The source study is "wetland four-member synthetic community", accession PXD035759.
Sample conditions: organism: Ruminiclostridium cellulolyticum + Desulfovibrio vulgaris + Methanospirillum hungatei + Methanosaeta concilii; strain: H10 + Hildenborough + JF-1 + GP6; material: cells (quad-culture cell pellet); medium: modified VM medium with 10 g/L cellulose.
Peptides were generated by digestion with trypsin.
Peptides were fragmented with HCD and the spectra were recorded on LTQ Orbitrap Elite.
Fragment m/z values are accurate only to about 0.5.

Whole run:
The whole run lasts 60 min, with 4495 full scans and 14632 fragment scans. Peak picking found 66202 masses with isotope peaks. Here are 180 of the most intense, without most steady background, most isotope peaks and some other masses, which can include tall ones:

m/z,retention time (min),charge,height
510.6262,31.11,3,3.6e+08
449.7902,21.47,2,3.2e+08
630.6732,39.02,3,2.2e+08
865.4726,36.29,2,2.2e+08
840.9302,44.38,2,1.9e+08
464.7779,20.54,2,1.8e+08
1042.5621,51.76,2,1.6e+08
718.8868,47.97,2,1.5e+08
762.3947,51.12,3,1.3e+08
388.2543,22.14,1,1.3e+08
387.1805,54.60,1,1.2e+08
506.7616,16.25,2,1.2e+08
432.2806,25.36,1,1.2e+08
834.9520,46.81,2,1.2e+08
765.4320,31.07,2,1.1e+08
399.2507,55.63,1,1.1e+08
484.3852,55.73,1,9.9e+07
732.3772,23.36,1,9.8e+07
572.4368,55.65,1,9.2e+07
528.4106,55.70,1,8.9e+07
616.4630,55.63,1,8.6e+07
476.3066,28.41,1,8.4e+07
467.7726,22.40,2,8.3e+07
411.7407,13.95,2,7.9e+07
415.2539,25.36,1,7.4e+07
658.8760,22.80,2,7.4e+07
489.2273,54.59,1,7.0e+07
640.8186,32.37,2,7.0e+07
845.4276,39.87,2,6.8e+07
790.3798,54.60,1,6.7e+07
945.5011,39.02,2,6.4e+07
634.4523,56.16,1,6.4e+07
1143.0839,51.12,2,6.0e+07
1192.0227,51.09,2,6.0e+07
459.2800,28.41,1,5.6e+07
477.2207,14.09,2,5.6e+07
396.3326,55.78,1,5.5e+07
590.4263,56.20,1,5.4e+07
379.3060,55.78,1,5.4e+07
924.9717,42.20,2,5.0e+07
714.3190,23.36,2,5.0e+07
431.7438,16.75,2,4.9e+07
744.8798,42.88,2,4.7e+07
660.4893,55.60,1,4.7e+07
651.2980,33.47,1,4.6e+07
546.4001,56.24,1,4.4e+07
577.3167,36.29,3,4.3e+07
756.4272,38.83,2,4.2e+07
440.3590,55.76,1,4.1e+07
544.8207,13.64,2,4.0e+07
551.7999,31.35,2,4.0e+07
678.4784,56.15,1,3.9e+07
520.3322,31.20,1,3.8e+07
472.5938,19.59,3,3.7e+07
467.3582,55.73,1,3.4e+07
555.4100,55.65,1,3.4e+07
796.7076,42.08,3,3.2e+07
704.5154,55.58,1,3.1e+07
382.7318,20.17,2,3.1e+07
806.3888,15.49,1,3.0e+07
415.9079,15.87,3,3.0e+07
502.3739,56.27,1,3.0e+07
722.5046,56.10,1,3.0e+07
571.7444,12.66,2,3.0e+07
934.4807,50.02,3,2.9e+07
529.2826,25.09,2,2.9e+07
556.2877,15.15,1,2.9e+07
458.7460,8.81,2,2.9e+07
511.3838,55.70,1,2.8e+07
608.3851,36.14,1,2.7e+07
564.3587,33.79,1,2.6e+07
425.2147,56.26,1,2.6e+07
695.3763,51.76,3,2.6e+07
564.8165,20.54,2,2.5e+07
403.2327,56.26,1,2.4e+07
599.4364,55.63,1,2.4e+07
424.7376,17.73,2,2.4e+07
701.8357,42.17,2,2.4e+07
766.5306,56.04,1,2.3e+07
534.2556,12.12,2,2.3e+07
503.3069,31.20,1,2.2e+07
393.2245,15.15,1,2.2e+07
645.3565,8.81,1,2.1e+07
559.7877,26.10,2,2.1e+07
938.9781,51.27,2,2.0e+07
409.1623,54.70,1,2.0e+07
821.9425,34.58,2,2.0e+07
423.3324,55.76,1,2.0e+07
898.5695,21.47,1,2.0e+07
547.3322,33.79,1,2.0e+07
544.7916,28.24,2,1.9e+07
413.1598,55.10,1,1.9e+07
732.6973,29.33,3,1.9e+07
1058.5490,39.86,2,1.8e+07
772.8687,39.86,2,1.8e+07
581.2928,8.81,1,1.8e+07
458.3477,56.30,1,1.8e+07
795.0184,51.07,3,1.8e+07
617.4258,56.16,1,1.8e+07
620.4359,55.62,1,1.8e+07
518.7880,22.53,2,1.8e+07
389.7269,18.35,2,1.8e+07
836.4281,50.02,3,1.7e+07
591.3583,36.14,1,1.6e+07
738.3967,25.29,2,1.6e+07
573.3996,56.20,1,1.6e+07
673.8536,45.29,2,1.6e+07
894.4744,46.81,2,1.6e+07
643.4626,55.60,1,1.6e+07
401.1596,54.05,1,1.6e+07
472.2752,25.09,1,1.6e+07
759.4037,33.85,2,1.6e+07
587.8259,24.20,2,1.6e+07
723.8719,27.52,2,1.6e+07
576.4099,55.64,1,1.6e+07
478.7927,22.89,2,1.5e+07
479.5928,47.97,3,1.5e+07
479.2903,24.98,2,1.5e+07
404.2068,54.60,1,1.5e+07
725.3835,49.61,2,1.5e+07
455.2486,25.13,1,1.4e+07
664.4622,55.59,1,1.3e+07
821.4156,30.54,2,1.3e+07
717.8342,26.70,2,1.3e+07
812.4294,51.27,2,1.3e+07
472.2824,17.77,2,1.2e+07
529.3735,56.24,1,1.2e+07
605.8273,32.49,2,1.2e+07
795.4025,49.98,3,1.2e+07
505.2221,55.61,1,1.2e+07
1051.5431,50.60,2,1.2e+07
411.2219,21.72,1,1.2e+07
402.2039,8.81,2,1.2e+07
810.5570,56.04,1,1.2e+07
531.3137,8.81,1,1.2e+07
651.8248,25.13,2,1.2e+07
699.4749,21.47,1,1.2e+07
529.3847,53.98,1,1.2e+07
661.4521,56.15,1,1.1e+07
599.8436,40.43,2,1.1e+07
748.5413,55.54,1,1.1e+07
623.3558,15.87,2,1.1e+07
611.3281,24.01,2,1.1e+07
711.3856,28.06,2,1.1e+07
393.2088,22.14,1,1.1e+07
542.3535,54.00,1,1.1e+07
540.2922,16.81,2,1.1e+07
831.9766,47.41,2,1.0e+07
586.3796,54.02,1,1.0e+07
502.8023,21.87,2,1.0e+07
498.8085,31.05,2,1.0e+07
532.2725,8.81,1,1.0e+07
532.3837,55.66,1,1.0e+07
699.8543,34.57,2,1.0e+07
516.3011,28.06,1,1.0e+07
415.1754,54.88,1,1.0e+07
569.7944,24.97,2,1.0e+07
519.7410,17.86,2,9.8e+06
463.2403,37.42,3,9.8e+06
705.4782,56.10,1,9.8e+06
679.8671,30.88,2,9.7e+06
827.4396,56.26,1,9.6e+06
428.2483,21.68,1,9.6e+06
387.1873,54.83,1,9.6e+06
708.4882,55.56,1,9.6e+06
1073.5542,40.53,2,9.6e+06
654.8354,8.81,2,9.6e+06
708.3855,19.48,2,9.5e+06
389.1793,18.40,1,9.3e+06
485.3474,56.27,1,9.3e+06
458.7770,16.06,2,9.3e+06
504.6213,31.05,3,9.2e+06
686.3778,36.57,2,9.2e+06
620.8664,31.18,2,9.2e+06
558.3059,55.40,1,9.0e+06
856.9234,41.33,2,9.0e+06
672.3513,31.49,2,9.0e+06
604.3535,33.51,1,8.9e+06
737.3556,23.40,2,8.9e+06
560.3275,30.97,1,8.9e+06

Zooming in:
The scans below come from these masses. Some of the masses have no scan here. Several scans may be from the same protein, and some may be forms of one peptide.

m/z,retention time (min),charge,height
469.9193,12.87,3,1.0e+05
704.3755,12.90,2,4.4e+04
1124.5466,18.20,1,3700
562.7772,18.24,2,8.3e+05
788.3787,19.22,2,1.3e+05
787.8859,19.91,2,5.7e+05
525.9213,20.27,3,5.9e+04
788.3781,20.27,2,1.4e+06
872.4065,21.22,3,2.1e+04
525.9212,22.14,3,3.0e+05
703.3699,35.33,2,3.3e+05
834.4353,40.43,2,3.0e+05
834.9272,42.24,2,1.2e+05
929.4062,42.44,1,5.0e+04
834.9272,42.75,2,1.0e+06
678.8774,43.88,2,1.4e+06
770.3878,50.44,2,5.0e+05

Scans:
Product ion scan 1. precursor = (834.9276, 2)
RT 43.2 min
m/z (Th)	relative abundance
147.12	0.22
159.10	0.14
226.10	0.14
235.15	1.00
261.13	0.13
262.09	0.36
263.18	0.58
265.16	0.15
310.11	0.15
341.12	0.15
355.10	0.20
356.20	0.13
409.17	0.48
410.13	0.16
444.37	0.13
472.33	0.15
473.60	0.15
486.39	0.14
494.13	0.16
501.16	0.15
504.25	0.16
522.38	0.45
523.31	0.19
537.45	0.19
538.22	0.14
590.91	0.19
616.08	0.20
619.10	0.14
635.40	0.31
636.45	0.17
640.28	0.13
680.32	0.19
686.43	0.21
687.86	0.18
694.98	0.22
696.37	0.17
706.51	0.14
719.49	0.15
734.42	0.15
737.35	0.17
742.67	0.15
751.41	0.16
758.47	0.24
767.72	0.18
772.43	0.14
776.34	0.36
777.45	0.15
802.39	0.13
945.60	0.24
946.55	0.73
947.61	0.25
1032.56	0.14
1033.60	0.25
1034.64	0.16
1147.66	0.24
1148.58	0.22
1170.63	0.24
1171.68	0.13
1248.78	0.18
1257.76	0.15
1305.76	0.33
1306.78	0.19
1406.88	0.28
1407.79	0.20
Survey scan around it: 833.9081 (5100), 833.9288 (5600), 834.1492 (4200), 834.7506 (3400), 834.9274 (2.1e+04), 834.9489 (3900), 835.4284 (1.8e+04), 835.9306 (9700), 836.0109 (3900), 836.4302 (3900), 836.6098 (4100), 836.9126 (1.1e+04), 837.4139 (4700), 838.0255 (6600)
Best match: VYTGTNSPN(+0.98)VLLFDK, probable, 90% / VYTGTN(+0.98)SPNVLLFDK, outside chance, 10%
The doubt is over which residue is modified.
Fragment matches (first sequence): 147.12 -> y1, 235.15 -> a2, 262.09 -> y2, 263.18 -> b2, 409.17 -> y3, 410.13 -> y3 isotope, 504.25 -> b5-H2O, 522.38 -> y4, 523.31 -> y4 isotope, 635.40 -> y5, 734.42 -> y6, 802.39 -> b8-H2O, 946.55 -> y8, 947.61 -> y8 isotope, 1033.60 -> y9, 1034.64 -> y9 isotope, 1147.66 -> y10 or b11, 1248.78 -> y11, 1305.76 -> y12, 1306.78 -> y12 isotope, 1406.88 -> y13

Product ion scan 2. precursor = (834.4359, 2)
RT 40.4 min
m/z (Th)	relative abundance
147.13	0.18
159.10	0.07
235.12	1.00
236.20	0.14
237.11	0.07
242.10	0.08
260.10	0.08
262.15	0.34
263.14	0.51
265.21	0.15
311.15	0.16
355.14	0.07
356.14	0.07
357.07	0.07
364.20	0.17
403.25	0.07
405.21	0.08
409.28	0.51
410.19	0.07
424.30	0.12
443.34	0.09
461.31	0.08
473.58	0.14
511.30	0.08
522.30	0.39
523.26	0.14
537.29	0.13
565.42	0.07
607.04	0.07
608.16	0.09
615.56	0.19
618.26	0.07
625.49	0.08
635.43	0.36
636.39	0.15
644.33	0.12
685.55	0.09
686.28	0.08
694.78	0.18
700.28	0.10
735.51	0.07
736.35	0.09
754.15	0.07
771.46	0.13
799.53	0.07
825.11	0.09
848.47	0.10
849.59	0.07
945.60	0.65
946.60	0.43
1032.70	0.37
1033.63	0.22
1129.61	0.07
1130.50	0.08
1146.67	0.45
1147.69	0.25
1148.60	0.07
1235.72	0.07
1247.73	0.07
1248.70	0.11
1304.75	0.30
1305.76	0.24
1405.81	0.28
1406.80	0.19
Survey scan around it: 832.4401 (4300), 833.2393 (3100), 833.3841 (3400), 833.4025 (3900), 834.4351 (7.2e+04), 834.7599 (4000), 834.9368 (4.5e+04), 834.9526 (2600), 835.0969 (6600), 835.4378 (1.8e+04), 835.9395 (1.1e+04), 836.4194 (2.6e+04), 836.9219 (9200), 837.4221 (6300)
Against scan 1, this peptide measures about 0.98 Da lighter. The peaks in common include scan 1's b2, y1, y2, y3 and y5.
Best match: VYTGTNSPNVLLFDK, secure, 99%
Fragment matches: 147.13 -> y1, 235.12 -> a2, 262.15 -> y2, 263.14 -> b2, 364.20 -> b3, 403.25 -> b4-H2O, 409.28 -> y3, 410.19 -> y3 isotope, 473.58 -> y8^2+, 522.30 -> y4 or b5, 615.56 -> y11-H2O^2+, 618.26 -> b6-H2O, 635.43 -> y5, 636.39 -> b6, 848.47 -> y7, 945.60 -> y8, 946.60 -> y8 isotope, 1032.70 -> y9, 1146.67 -> y10, 1147.69 -> y10 isotope, 1247.73 -> y11, 1304.75 -> y12, 1305.76 -> y12 isotope, 1405.81 -> y13, 1406.80 -> b13

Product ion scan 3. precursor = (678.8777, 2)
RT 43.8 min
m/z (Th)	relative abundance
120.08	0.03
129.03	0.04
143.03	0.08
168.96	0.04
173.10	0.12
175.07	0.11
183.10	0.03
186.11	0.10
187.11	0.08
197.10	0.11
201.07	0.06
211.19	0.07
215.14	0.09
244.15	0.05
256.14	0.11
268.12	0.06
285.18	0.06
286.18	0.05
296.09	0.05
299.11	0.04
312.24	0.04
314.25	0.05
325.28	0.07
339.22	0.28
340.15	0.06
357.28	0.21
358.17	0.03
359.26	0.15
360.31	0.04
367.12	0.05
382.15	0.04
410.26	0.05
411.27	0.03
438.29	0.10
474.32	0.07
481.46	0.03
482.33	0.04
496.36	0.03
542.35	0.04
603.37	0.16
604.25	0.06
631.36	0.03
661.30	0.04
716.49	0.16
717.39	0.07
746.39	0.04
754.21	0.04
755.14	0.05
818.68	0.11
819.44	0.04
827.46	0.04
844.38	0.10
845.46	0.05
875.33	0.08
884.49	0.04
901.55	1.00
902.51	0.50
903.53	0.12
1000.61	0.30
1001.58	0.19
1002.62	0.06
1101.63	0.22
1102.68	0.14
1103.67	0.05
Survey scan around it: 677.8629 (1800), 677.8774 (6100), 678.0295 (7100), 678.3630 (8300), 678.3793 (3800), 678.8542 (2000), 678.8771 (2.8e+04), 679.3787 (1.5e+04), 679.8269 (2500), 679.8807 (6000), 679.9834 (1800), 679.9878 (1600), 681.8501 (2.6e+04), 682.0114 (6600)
Best match: AALTVGQLEDAIR, secure, 99%
Fragment matches: 143.03 -> b2, 175.07 -> y1, 256.14 -> b3, 339.22 -> b4-H2O, 357.28 -> b4, 358.17 -> b4 isotope, 359.26 -> y3, 360.31 -> y3 isotope, 438.29 -> b5-H2O, 474.32 -> y4, 603.37 -> y5, 604.25 -> y5 isotope, 716.49 -> y6, 717.39 -> y6 isotope, 827.46 -> y7-NH3, 844.38 -> y7, 845.46 -> y7 isotope, 884.49 -> y8-NH3, 901.55 -> y8, 902.51 -> y8 isotope, 1000.61 -> y9, 1001.58 -> y9 isotope, 1101.63 -> y10, 1102.68 -> y10 isotope

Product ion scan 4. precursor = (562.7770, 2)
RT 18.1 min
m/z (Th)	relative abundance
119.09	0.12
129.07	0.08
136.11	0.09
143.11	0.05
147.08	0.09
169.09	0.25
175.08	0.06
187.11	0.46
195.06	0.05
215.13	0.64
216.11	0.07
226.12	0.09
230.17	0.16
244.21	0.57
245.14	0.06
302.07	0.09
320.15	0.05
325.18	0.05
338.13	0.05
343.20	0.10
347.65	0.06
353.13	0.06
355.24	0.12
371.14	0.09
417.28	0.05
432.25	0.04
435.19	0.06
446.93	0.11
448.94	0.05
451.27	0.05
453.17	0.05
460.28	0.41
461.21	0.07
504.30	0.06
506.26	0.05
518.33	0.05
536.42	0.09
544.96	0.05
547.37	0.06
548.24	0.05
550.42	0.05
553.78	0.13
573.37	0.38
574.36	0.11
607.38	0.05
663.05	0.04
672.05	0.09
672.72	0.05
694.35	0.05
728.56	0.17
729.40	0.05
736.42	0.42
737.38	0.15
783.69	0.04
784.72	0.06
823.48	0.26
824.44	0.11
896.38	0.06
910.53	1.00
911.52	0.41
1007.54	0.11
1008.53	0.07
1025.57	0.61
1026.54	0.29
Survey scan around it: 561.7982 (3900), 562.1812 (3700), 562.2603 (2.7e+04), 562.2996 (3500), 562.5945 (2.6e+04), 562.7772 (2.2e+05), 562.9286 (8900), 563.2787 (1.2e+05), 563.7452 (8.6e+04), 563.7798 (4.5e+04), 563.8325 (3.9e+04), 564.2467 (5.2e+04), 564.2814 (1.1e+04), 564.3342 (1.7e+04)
Best match: VDSSYISEPK, secure, 99%
Fragment matches: 129.07 -> y1-H2O, 136.11 -> immonium Y, 147.08 -> y1, 187.11 -> a2, 215.13 -> b2, 226.12 -> y2-H2O, 244.21 -> y2, 302.07 -> b3, 355.24 -> y3-H2O, 371.14 -> b4-H2O, 446.93 -> y8-H2O^2+, 460.28 -> y4, 461.21 -> y4 isotope, 553.78 -> prec-H2O^2+, 573.37 -> y5, 574.36 -> y5 isotope, 736.42 -> y6, 737.38 -> y6 isotope, 823.48 -> y7, 824.44 -> y7 isotope, 910.53 -> y8, 911.52 -> y8 isotope, 1007.54 -> y9-H2O, 1025.57 -> y9, 1026.54 -> y9 isotope

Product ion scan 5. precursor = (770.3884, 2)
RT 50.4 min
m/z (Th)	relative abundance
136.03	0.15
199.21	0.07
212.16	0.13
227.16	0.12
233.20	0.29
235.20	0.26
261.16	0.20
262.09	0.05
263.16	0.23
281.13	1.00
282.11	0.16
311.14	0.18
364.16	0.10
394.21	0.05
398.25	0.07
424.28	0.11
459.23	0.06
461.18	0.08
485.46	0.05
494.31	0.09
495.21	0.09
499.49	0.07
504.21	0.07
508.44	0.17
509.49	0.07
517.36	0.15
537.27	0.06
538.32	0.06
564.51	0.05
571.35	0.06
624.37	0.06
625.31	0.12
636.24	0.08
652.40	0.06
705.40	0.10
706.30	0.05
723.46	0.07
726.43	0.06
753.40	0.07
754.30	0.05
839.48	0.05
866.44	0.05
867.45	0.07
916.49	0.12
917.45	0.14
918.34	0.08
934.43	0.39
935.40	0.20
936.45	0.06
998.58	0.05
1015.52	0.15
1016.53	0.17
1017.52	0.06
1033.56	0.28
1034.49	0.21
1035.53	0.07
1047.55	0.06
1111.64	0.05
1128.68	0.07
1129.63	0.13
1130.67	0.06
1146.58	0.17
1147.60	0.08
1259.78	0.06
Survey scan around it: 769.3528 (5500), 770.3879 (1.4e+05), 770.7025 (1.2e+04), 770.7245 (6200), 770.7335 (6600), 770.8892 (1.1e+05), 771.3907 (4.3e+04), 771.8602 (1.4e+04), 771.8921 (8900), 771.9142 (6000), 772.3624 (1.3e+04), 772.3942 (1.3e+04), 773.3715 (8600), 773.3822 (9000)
Against scan 2, the neutral mass is about 128.09 Da lighter. Recurring here: scan 2's b2, b3 and b6. Moved by the same mass: that scan's y3 to 281.13 (y2 here).
Best match: VYTGTNSPNVLLFD, secure, 99%
Fragment matches: 136.03 -> immonium Y, 235.20 -> a2, 263.16 -> b2, 281.13 -> y2, 364.16 -> b3, 394.21 -> y3, 494.31 -> a5, 504.21 -> b5-H2O, 636.24 -> b6, 705.40 -> b7-H2O, 723.46 -> b7, 916.49 -> b9-H2O, 917.45 -> b9-NH3, 918.34 -> b9-NH3 isotope, 934.43 -> b9, 935.40 -> b9 isotope, 1015.52 -> b10-H2O, 1016.53 -> b10-NH3, 1017.52 -> b10-NH3 isotope, 1033.56 -> b10, 1034.49 -> b10 isotope, 1128.68 -> b11-H2O, 1129.63 -> b11-NH3, 1130.67 -> b11-NH3 isotope, 1146.58 -> b11, 1147.60 -> b11 isotope

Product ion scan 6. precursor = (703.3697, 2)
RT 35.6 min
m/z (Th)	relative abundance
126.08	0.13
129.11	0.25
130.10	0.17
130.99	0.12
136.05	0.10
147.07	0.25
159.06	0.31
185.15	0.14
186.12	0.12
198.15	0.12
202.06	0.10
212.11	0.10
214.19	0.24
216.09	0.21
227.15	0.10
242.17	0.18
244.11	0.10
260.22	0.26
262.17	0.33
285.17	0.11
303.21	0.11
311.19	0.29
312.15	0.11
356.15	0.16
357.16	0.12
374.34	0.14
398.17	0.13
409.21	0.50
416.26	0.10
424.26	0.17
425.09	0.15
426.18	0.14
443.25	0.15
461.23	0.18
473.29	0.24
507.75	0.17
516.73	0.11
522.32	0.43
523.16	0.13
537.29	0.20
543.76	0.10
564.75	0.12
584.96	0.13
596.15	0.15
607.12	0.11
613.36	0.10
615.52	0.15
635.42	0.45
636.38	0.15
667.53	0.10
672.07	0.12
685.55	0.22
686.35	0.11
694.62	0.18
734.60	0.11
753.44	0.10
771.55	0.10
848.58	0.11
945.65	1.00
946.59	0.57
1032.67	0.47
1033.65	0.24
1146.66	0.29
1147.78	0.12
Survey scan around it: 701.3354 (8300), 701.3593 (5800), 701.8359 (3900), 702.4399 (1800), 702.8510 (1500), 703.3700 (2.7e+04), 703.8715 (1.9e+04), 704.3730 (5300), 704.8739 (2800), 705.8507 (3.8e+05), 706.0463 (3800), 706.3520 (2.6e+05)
Compared with scan 2, this peptide measures about 262.13 Da lighter. The peaks in common include scan 2's y2, y3, y5, y7, y8, y8^2+, y9 and y10. Moved by the same mass: scan 2's b6 to 374.34 (b4 here).
Best match: TGTNSPNVLLFDK, secure, 99%
Fragment matches: 129.11 -> y1-H2O, 147.07 -> y1, 159.06 -> b2, 242.17 -> b3-H2O, 244.11 -> y2-H2O, 260.22 -> b3, 262.17 -> y2, 356.15 -> b4-H2O, 374.34 -> b4, 409.21 -> y3, 443.25 -> b5-H2O, 461.23 -> b5, 473.29 -> y8^2+, 522.32 -> y4, 523.16 -> y4 isotope, 635.42 -> y5, 636.38 -> y5 isotope, 694.62 -> prec-H2O^2+, 734.60 -> y6, 753.44 -> b8-H2O, 848.58 -> y7, 945.65 -> y8, 946.59 -> y8 isotope, 1032.67 -> y9, 1033.65 -> y9 isotope, 1146.66 -> y10, 1147.78 -> y10 isotope

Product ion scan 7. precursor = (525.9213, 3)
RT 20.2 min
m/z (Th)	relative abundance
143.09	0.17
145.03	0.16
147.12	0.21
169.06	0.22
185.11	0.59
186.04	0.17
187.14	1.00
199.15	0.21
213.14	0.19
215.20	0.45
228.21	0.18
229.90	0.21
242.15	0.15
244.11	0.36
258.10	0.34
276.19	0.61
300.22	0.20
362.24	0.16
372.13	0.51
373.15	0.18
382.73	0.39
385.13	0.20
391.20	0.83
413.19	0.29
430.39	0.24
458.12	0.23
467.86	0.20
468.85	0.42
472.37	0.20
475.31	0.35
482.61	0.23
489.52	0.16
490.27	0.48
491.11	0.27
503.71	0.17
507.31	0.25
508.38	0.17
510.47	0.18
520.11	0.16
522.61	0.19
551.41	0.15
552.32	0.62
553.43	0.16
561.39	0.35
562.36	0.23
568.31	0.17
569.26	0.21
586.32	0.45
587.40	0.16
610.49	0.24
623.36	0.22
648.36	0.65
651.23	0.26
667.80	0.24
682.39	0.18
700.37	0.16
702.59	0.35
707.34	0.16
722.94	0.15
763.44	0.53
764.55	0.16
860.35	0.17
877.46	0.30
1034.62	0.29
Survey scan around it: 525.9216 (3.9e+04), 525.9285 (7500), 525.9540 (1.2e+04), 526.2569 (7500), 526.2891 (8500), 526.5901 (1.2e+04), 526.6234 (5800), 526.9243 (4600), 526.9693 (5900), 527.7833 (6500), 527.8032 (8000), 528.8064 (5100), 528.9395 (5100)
Best match: TINEQLNDSAVN(+0.98)EK, secure, 99%
Fragment matches: 147.12 -> y1, 187.14 -> a2, 215.20 -> b2, 276.19 -> y2, 391.20 -> y3, 490.27 -> y4, 520.11 -> prec-H2O^3+, 561.39 -> y5, 568.31 -> b5-H2O, 569.26 -> b5-NH3, 586.32 -> b5, 587.40 -> b5 isotope, 648.36 -> y6, 682.39 -> b6-NH3, 763.44 -> y7, 764.55 -> y7 isotope, 877.46 -> y8

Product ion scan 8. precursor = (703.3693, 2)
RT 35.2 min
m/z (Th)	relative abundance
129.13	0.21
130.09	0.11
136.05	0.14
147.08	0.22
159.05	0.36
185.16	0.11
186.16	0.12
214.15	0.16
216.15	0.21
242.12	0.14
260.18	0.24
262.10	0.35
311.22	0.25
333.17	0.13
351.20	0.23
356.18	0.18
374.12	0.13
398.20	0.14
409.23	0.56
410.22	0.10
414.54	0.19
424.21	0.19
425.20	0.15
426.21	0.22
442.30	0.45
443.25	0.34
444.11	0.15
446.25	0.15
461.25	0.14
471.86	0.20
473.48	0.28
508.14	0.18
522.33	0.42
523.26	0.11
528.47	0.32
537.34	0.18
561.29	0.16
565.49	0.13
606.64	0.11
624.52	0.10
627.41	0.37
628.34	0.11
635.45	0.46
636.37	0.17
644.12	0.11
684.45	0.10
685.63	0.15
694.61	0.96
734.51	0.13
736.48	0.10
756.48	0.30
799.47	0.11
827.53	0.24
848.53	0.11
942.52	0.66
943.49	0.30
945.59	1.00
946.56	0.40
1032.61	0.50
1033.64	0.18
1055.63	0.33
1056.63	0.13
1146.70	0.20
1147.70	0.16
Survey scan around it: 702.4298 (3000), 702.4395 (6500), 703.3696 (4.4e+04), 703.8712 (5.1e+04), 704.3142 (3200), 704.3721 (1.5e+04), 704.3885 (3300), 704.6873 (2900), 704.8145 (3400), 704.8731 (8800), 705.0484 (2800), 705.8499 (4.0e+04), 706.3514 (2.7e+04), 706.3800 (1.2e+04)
Same precursor as scan 6 and at about the same time. The peaks in common include that scan's y4, y5, y6, y7, y8, y8^2+, y9 and y10.
Best match: TGTNSPNVLLFDK, secure, 99%
Fragment matches: 129.13 -> y1-H2O, 147.08 -> y1, 159.05 -> b2, 242.12 -> b3-H2O, 260.18 -> b3, 262.10 -> y2, 356.18 -> b4-H2O, 374.12 -> b4, 409.23 -> y3, 410.22 -> y3 isotope, 461.25 -> b5, 473.48 -> y8^2+, 522.33 -> y4, 523.26 -> y4 isotope, 624.52 -> y11^2+, 635.45 -> y5, 636.37 -> y5 isotope, 694.61 -> prec-H2O^2+, 734.51 -> y6, 848.53 -> y7, 945.59 -> y8, 946.56 -> y8 isotope, 1032.61 -> y9, 1033.64 -> y9 isotope, 1146.70 -> y10, 1147.70 -> y10 isotope

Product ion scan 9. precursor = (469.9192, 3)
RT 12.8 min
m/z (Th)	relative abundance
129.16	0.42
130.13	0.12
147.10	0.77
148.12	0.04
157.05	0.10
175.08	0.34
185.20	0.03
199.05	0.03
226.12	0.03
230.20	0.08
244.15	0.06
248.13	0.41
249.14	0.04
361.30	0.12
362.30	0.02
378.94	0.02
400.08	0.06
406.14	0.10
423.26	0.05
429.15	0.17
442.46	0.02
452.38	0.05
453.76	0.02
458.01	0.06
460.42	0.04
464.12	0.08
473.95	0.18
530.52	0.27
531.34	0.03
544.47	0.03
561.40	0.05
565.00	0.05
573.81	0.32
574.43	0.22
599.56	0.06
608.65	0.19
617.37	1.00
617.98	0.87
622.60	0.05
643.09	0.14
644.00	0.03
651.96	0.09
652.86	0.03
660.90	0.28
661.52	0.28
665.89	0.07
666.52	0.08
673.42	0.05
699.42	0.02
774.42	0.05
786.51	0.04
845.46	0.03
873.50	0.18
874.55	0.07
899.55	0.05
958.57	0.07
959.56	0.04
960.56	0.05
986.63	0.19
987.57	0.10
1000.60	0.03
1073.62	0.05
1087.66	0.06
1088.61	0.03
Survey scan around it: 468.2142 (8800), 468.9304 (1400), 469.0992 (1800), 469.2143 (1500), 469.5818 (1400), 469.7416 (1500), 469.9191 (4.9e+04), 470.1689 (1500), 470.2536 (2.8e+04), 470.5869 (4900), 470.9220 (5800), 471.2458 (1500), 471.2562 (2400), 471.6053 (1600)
Best match: SSSSINRDTVITK, secure, 99%
Fragment matches: 129.16 -> y1-H2O, 147.10 -> y1, 157.05 -> b2-H2O, 175.08 -> b2, 230.20 -> y2-H2O, 244.15 -> b3-H2O, 248.13 -> y2, 361.30 -> y3, 362.30 -> y3 isotope, 460.42 -> y4, 464.12 -> prec-H2O^3+, 473.95 -> y8^2+, 530.52 -> y9^2+, 561.40 -> y5, 573.81 -> y10^2+, 608.65 -> y11-H2O^2+ or y11-NH3^2+, 617.37 -> y11^2+, 651.96 -> y12-H2O^2+, 660.90 -> y12^2+

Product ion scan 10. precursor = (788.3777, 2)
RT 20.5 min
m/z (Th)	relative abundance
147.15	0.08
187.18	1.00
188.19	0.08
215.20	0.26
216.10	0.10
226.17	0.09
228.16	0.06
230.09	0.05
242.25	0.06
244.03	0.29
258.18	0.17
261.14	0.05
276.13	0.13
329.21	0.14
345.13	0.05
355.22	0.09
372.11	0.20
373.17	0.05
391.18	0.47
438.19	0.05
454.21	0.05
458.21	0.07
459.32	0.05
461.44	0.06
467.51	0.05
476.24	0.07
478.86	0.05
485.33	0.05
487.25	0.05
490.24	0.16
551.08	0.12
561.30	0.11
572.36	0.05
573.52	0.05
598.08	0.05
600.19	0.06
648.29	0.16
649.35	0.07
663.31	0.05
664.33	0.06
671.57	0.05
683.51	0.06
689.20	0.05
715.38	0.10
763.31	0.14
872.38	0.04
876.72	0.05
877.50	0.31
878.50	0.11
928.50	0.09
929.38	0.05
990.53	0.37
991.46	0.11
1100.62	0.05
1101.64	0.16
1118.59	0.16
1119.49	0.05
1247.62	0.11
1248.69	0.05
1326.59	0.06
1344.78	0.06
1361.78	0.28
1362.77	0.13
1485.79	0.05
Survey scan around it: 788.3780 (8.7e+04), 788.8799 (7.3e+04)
The same neutral mass as scan 7, in a different charge state and at about the same time. The peaks in common include that scan's y1, y2, y3, y4, y5, y6, y7 and y8.
Best match: TINEQLNDSAVN(+0.98)EK, secure, 99%
Fragment matches: 147.15 -> y1, 187.18 -> a2, 215.20 -> b2, 258.18 -> y2-H2O, 276.13 -> y2, 329.21 -> b3, 391.18 -> y3, 458.21 -> b4, 490.24 -> y4, 561.30 -> y5, 648.29 -> y6, 649.35 -> y6 isotope, 763.31 -> y7, 877.50 -> y8, 878.50 -> y8 isotope, 928.50 -> b8, 929.38 -> b8 isotope, 990.53 -> y9, 991.46 -> y9 isotope, 1100.62 -> y10-H2O, 1101.64 -> y10-NH3, 1118.59 -> y10, 1119.49 -> y10 isotope, 1247.62 -> y11, 1248.69 -> y11 isotope, 1361.78 -> y12, 1362.77 -> y12 isotope

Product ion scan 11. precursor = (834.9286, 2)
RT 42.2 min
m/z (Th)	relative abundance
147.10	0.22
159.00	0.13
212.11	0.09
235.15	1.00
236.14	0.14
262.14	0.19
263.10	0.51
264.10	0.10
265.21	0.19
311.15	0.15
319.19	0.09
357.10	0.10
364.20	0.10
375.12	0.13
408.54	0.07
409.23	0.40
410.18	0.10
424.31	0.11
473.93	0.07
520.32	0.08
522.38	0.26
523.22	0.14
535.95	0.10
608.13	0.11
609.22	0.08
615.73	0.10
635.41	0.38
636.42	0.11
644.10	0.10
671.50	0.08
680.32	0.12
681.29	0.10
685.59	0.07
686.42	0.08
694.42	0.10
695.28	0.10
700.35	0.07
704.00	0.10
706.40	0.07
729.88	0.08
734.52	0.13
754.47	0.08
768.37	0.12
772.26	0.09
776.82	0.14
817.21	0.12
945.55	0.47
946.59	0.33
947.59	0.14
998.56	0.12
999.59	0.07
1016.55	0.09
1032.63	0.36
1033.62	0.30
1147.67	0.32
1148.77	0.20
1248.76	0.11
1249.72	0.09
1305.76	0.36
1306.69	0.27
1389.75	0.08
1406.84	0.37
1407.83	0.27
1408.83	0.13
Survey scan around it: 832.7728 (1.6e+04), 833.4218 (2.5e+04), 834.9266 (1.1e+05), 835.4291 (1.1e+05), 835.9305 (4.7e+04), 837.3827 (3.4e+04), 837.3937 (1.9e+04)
The same precursor as scan 1. The peaks in common include that scan's y3, y5, y6, y8, y9, y11, y12 and y13.
Best match: VYTGTNSPN(+0.98)VLLFDK, uncertain, 55% / VYTGTN(+0.98)SPNVLLFDK, uncertain, 40%
The doubt is over which residue is modified.
Fragment matches (first sequence): 147.10 -> y1, 235.15 -> a2, 262.14 -> y2, 263.10 -> b2, 364.20 -> b3, 409.23 -> y3, 410.18 -> y3 isotope, 473.93 -> y8^2+, 522.38 -> y4 or b5, 635.41 -> y5, 704.00 -> y13^2+, 706.40 -> b7-NH3, 734.52 -> y6, 946.59 -> y8, 947.59 -> y8 isotope, 1016.55 -> b10-H2O or y9-NH3, 1033.62 -> y9, 1147.67 -> y10, 1148.77 -> y10 isotope, 1248.76 -> y11, 1249.72 -> y11 isotope, 1305.76 -> y12, 1306.69 -> y12 isotope, 1406.84 -> y13

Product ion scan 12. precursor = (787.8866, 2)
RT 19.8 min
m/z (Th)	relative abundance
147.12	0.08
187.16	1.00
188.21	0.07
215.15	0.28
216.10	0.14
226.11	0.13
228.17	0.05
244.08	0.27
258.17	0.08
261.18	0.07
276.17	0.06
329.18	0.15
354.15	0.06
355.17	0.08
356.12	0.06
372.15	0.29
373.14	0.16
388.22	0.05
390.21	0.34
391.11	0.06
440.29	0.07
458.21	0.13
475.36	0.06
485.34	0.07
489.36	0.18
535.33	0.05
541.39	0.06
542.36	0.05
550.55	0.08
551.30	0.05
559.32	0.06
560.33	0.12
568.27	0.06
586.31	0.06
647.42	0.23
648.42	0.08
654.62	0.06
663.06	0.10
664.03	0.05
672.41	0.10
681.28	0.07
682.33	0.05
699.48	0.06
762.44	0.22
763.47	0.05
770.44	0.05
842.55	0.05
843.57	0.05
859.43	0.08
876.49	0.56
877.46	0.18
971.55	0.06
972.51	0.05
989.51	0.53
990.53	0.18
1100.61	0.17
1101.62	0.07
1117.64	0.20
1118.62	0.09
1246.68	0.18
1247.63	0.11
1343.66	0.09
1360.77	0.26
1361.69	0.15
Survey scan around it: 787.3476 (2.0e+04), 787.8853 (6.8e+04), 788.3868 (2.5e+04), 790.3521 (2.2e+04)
Against scan 10, the neutral mass is about 0.98 Da lighter. Recurring here: that scan's b2, b3, b4, y1 and y2.
Best match: TINEQLNDSAVNEK, secure, 99%
Fragment matches: 147.12 -> y1, 187.16 -> a2, 215.15 -> b2, 258.17 -> y2-H2O, 276.17 -> y2, 329.18 -> b3, 390.21 -> y3, 391.11 -> y3 isotope, 440.29 -> b4-H2O, 458.21 -> b4, 489.36 -> y4, 550.55 -> y10-H2O^2+, 559.32 -> y10^2+, 560.33 -> y5, 568.27 -> b5-H2O, 586.31 -> b5, 647.42 -> y6, 648.42 -> y6 isotope, 699.48 -> b6, 762.44 -> y7, 763.47 -> y7 isotope, 859.43 -> y8-NH3, 876.49 -> y8, 877.46 -> y8 isotope, 971.55 -> y9-H2O, 989.51 -> y9, 990.53 -> y9 isotope, 1100.61 -> y10-NH3, 1101.62 -> y10-NH3 isotope, 1117.64 -> y10, 1118.62 -> y10 isotope, 1246.68 -> y11, 1247.63 -> y11 isotope, 1343.66 -> y12-NH3, 1360.77 -> y12, 1361.69 -> y12 isotope

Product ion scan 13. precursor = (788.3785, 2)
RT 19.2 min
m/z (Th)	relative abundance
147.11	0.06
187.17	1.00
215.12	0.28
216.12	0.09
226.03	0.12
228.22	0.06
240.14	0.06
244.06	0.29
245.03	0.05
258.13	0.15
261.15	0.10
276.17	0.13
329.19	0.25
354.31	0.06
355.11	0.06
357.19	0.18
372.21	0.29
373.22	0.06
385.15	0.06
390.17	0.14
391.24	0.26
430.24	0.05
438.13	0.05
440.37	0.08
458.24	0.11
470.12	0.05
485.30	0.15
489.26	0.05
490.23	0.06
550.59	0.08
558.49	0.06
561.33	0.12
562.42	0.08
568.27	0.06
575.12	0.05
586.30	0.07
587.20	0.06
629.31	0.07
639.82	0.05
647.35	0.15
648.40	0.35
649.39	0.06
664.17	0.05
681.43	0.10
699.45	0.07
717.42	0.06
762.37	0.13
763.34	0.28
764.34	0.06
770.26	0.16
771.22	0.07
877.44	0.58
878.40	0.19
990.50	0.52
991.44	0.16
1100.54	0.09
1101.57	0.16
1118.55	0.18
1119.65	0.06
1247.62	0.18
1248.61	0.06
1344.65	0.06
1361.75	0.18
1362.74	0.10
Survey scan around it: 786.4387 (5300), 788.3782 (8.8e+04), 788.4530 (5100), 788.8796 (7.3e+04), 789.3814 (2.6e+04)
Same neutral mass as scan 7, in a different charge state. A modification may sit on another residue here, which would move the fragments between the two sites. Recurring here: that scan's b2, b5, y1, y2 and y8.
Best match: TINEQLN(+0.98)DSAVNEK, uncertain, 60% / TINEQLNDSAVN(+0.98)EK, outside chance, 30%
The doubt is over which residue is modified.
Fragment matches (first sequence): 147.11 -> y1, 187.17 -> a2, 215.12 -> b2, 258.13 -> y2-H2O, 276.17 -> y2, 329.19 -> b3, 372.21 -> y3-H2O, 390.17 -> y3, 430.24 -> a4, 440.37 -> b4-H2O, 458.24 -> b4, 489.26 -> y4, 568.27 -> b5-H2O, 586.30 -> b5, 629.31 -> y6-H2O, 647.35 -> y6, 681.43 -> b6-H2O or y12^2+, 699.45 -> b6, 762.37 -> y7, 877.44 -> y8, 878.40 -> y8 isotope, 990.50 -> y9, 991.44 -> y9 isotope, 1100.54 -> y10-H2O, 1101.57 -> y10-NH3, 1118.55 -> y10, 1119.65 -> y10 isotope, 1247.62 -> y11, 1248.61 -> y11 isotope, 1344.65 -> y12-NH3, 1361.75 -> y12, 1362.74 -> y12 isotope

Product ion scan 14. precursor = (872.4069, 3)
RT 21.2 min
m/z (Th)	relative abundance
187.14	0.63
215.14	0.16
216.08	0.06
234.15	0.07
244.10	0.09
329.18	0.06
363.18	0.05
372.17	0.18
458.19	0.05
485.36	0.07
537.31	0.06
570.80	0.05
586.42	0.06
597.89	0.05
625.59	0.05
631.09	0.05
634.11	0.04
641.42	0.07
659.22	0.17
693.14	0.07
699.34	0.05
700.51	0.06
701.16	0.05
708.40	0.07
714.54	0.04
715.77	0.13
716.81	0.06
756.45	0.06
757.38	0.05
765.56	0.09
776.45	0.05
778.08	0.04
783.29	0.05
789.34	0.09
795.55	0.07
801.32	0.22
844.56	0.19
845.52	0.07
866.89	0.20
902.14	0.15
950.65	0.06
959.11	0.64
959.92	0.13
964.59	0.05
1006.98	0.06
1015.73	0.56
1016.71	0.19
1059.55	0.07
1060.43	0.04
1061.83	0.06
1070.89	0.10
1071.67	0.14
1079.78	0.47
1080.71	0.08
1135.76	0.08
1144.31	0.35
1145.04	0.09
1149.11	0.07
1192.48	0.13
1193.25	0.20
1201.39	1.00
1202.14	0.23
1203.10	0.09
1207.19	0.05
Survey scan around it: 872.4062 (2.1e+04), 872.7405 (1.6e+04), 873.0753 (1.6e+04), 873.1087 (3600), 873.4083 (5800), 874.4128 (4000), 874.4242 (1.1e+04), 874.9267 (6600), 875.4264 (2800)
Relative to scan 12, this peptide measures about 1040.44 Da heavier. Shared peaks include scan 12's b2, b3, b4, b5 and b6. Shifted by that mass, divided by the ion's charge: scan 12's y10^2+ to 1079.78 (y20^2+ here).
Best match: TINEQLNDSAVNEKTNSGYSSESK, secure, 99%
Fragment matches: 187.14 -> a2, 215.14 -> b2, 234.15 -> y2, 329.18 -> b3, 363.18 -> y3, 458.19 -> b4, 537.31 -> y5, 586.42 -> b5, 659.22 -> y12^2+, 699.34 -> b6, 700.51 -> y6, 765.56 -> y14^2+, 801.32 -> y15^2+ or y22^3+, 844.56 -> y8, 845.52 -> y8 isotope, 866.89 -> prec-H2O^3+, 902.14 -> y17^2+, 1015.73 -> y19^2+ or b9, 1059.55 -> y10, 1060.43 -> y10 isotope, 1070.89 -> y20-H2O^2+, 1079.78 -> y20^2+, 1144.31 -> y21^2+, 1201.39 -> y22^2+

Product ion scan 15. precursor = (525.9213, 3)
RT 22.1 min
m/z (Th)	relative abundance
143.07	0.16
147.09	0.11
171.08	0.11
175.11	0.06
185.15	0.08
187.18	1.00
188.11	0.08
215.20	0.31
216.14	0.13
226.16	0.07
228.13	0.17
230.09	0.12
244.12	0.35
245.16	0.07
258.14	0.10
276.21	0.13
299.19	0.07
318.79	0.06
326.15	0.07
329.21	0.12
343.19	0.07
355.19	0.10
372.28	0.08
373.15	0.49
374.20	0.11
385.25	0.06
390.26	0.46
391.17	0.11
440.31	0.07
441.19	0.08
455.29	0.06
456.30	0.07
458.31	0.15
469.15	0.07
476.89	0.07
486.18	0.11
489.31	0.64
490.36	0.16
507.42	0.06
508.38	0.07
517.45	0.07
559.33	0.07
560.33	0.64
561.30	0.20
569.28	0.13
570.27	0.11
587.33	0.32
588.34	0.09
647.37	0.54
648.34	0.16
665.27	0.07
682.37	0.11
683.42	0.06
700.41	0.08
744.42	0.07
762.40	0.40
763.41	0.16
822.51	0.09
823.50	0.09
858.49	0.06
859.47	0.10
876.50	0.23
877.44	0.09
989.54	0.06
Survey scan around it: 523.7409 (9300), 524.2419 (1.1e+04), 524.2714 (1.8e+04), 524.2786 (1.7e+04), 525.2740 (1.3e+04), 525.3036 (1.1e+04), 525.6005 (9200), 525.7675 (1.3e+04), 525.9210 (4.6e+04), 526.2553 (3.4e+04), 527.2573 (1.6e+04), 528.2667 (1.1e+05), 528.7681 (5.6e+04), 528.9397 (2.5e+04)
The same precursor as scan 7, but 2 min later. A modification may sit on another residue here, which would move the fragments between the two sites. Shared peaks include that scan's b2, y1 and y2.
Best match: TINEQ(+0.98)LNDSAVNEK, probable, 90% / TIN(+0.98)EQLNDSAVNEK, outside chance, 10%
The doubt is over which residue is modified.
Fragment matches (first sequence): 147.09 -> y1, 187.18 -> a2, 215.20 -> b2, 258.14 -> y2-H2O, 276.21 -> y2, 329.21 -> b3, 372.28 -> y3-H2O, 390.26 -> y3, 391.17 -> y3 isotope, 440.31 -> b4-H2O, 441.19 -> b4-NH3, 456.30 -> b8-H2O^2+, 458.31 -> b4, 489.31 -> y4, 490.36 -> y4 isotope, 559.33 -> a5, 560.33 -> y5, 561.30 -> y5 isotope, 569.28 -> b5-H2O, 587.33 -> b5, 588.34 -> b5 isotope, 647.37 -> y6, 648.34 -> y6 isotope, 682.37 -> b6-H2O, 700.41 -> b6, 744.42 -> y7-H2O, 762.40 -> y7, 763.41 -> y7 isotope, 858.49 -> y8-H2O, 859.47 -> y8-NH3, 876.50 -> y8, 877.44 -> y8 isotope, 989.54 -> y9

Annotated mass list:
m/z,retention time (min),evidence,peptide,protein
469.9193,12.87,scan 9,SSSSINRDTVITK,Uncharacterized protein (B8I8H9)
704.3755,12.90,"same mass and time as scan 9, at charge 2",SSSSINRDTVITK,Uncharacterized protein (B8I8H9)
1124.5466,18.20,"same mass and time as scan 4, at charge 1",VDSSYISEPK,Uncharacterized protein (B8I8H9)
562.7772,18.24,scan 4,VDSSYISEPK,Uncharacterized protein (B8I8H9)
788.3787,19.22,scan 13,TINEQLN(+0.98)DSAVNEK (site uncertain),Uncharacterized protein (B8I8H9)
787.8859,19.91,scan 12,TINEQLNDSAVNEK,Uncharacterized protein (B8I8H9)
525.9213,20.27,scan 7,TINEQLNDSAVN(+0.98)EK,Uncharacterized protein (B8I8H9)
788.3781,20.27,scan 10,TINEQLNDSAVN(+0.98)EK,Uncharacterized protein (B8I8H9)
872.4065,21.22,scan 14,TINEQLNDSAVNEKTNSGYSSESK,Uncharacterized protein (B8I8H9)
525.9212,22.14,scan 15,TINEQ(+0.98)LNDSAVNEK (site uncertain),Uncharacterized protein (B8I8H9)
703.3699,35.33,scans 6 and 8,TGTNSPNVLLFDK,Uncharacterized protein (B8I8H9)
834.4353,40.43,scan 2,VYTGTNSPNVLLFDK,Uncharacterized protein (B8I8H9)
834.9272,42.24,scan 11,VYTGTNSPN(+0.98)VLLFDK (site uncertain),Uncharacterized protein (B8I8H9)
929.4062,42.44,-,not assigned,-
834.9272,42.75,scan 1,VYTGTNSPN(+0.98)VLLFDK (site uncertain),Uncharacterized protein (B8I8H9)
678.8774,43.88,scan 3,AALTVGQLEDAIR,Uncharacterized protein (B8I8H9)
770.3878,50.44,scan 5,VYTGTNSPNVLLFD,Uncharacterized protein (B8I8H9)

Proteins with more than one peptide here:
- Scans 1, 2, 3, 4, 5, 6, 7, 8, 9, 10, 11, 12, 13, 14 and 15: 8 peptides of Uncharacterized protein (Ccel_0835, B8I8H9). These scans cover residues 31-43, 70-106, 114-123 and 172-186 of its 257 residues.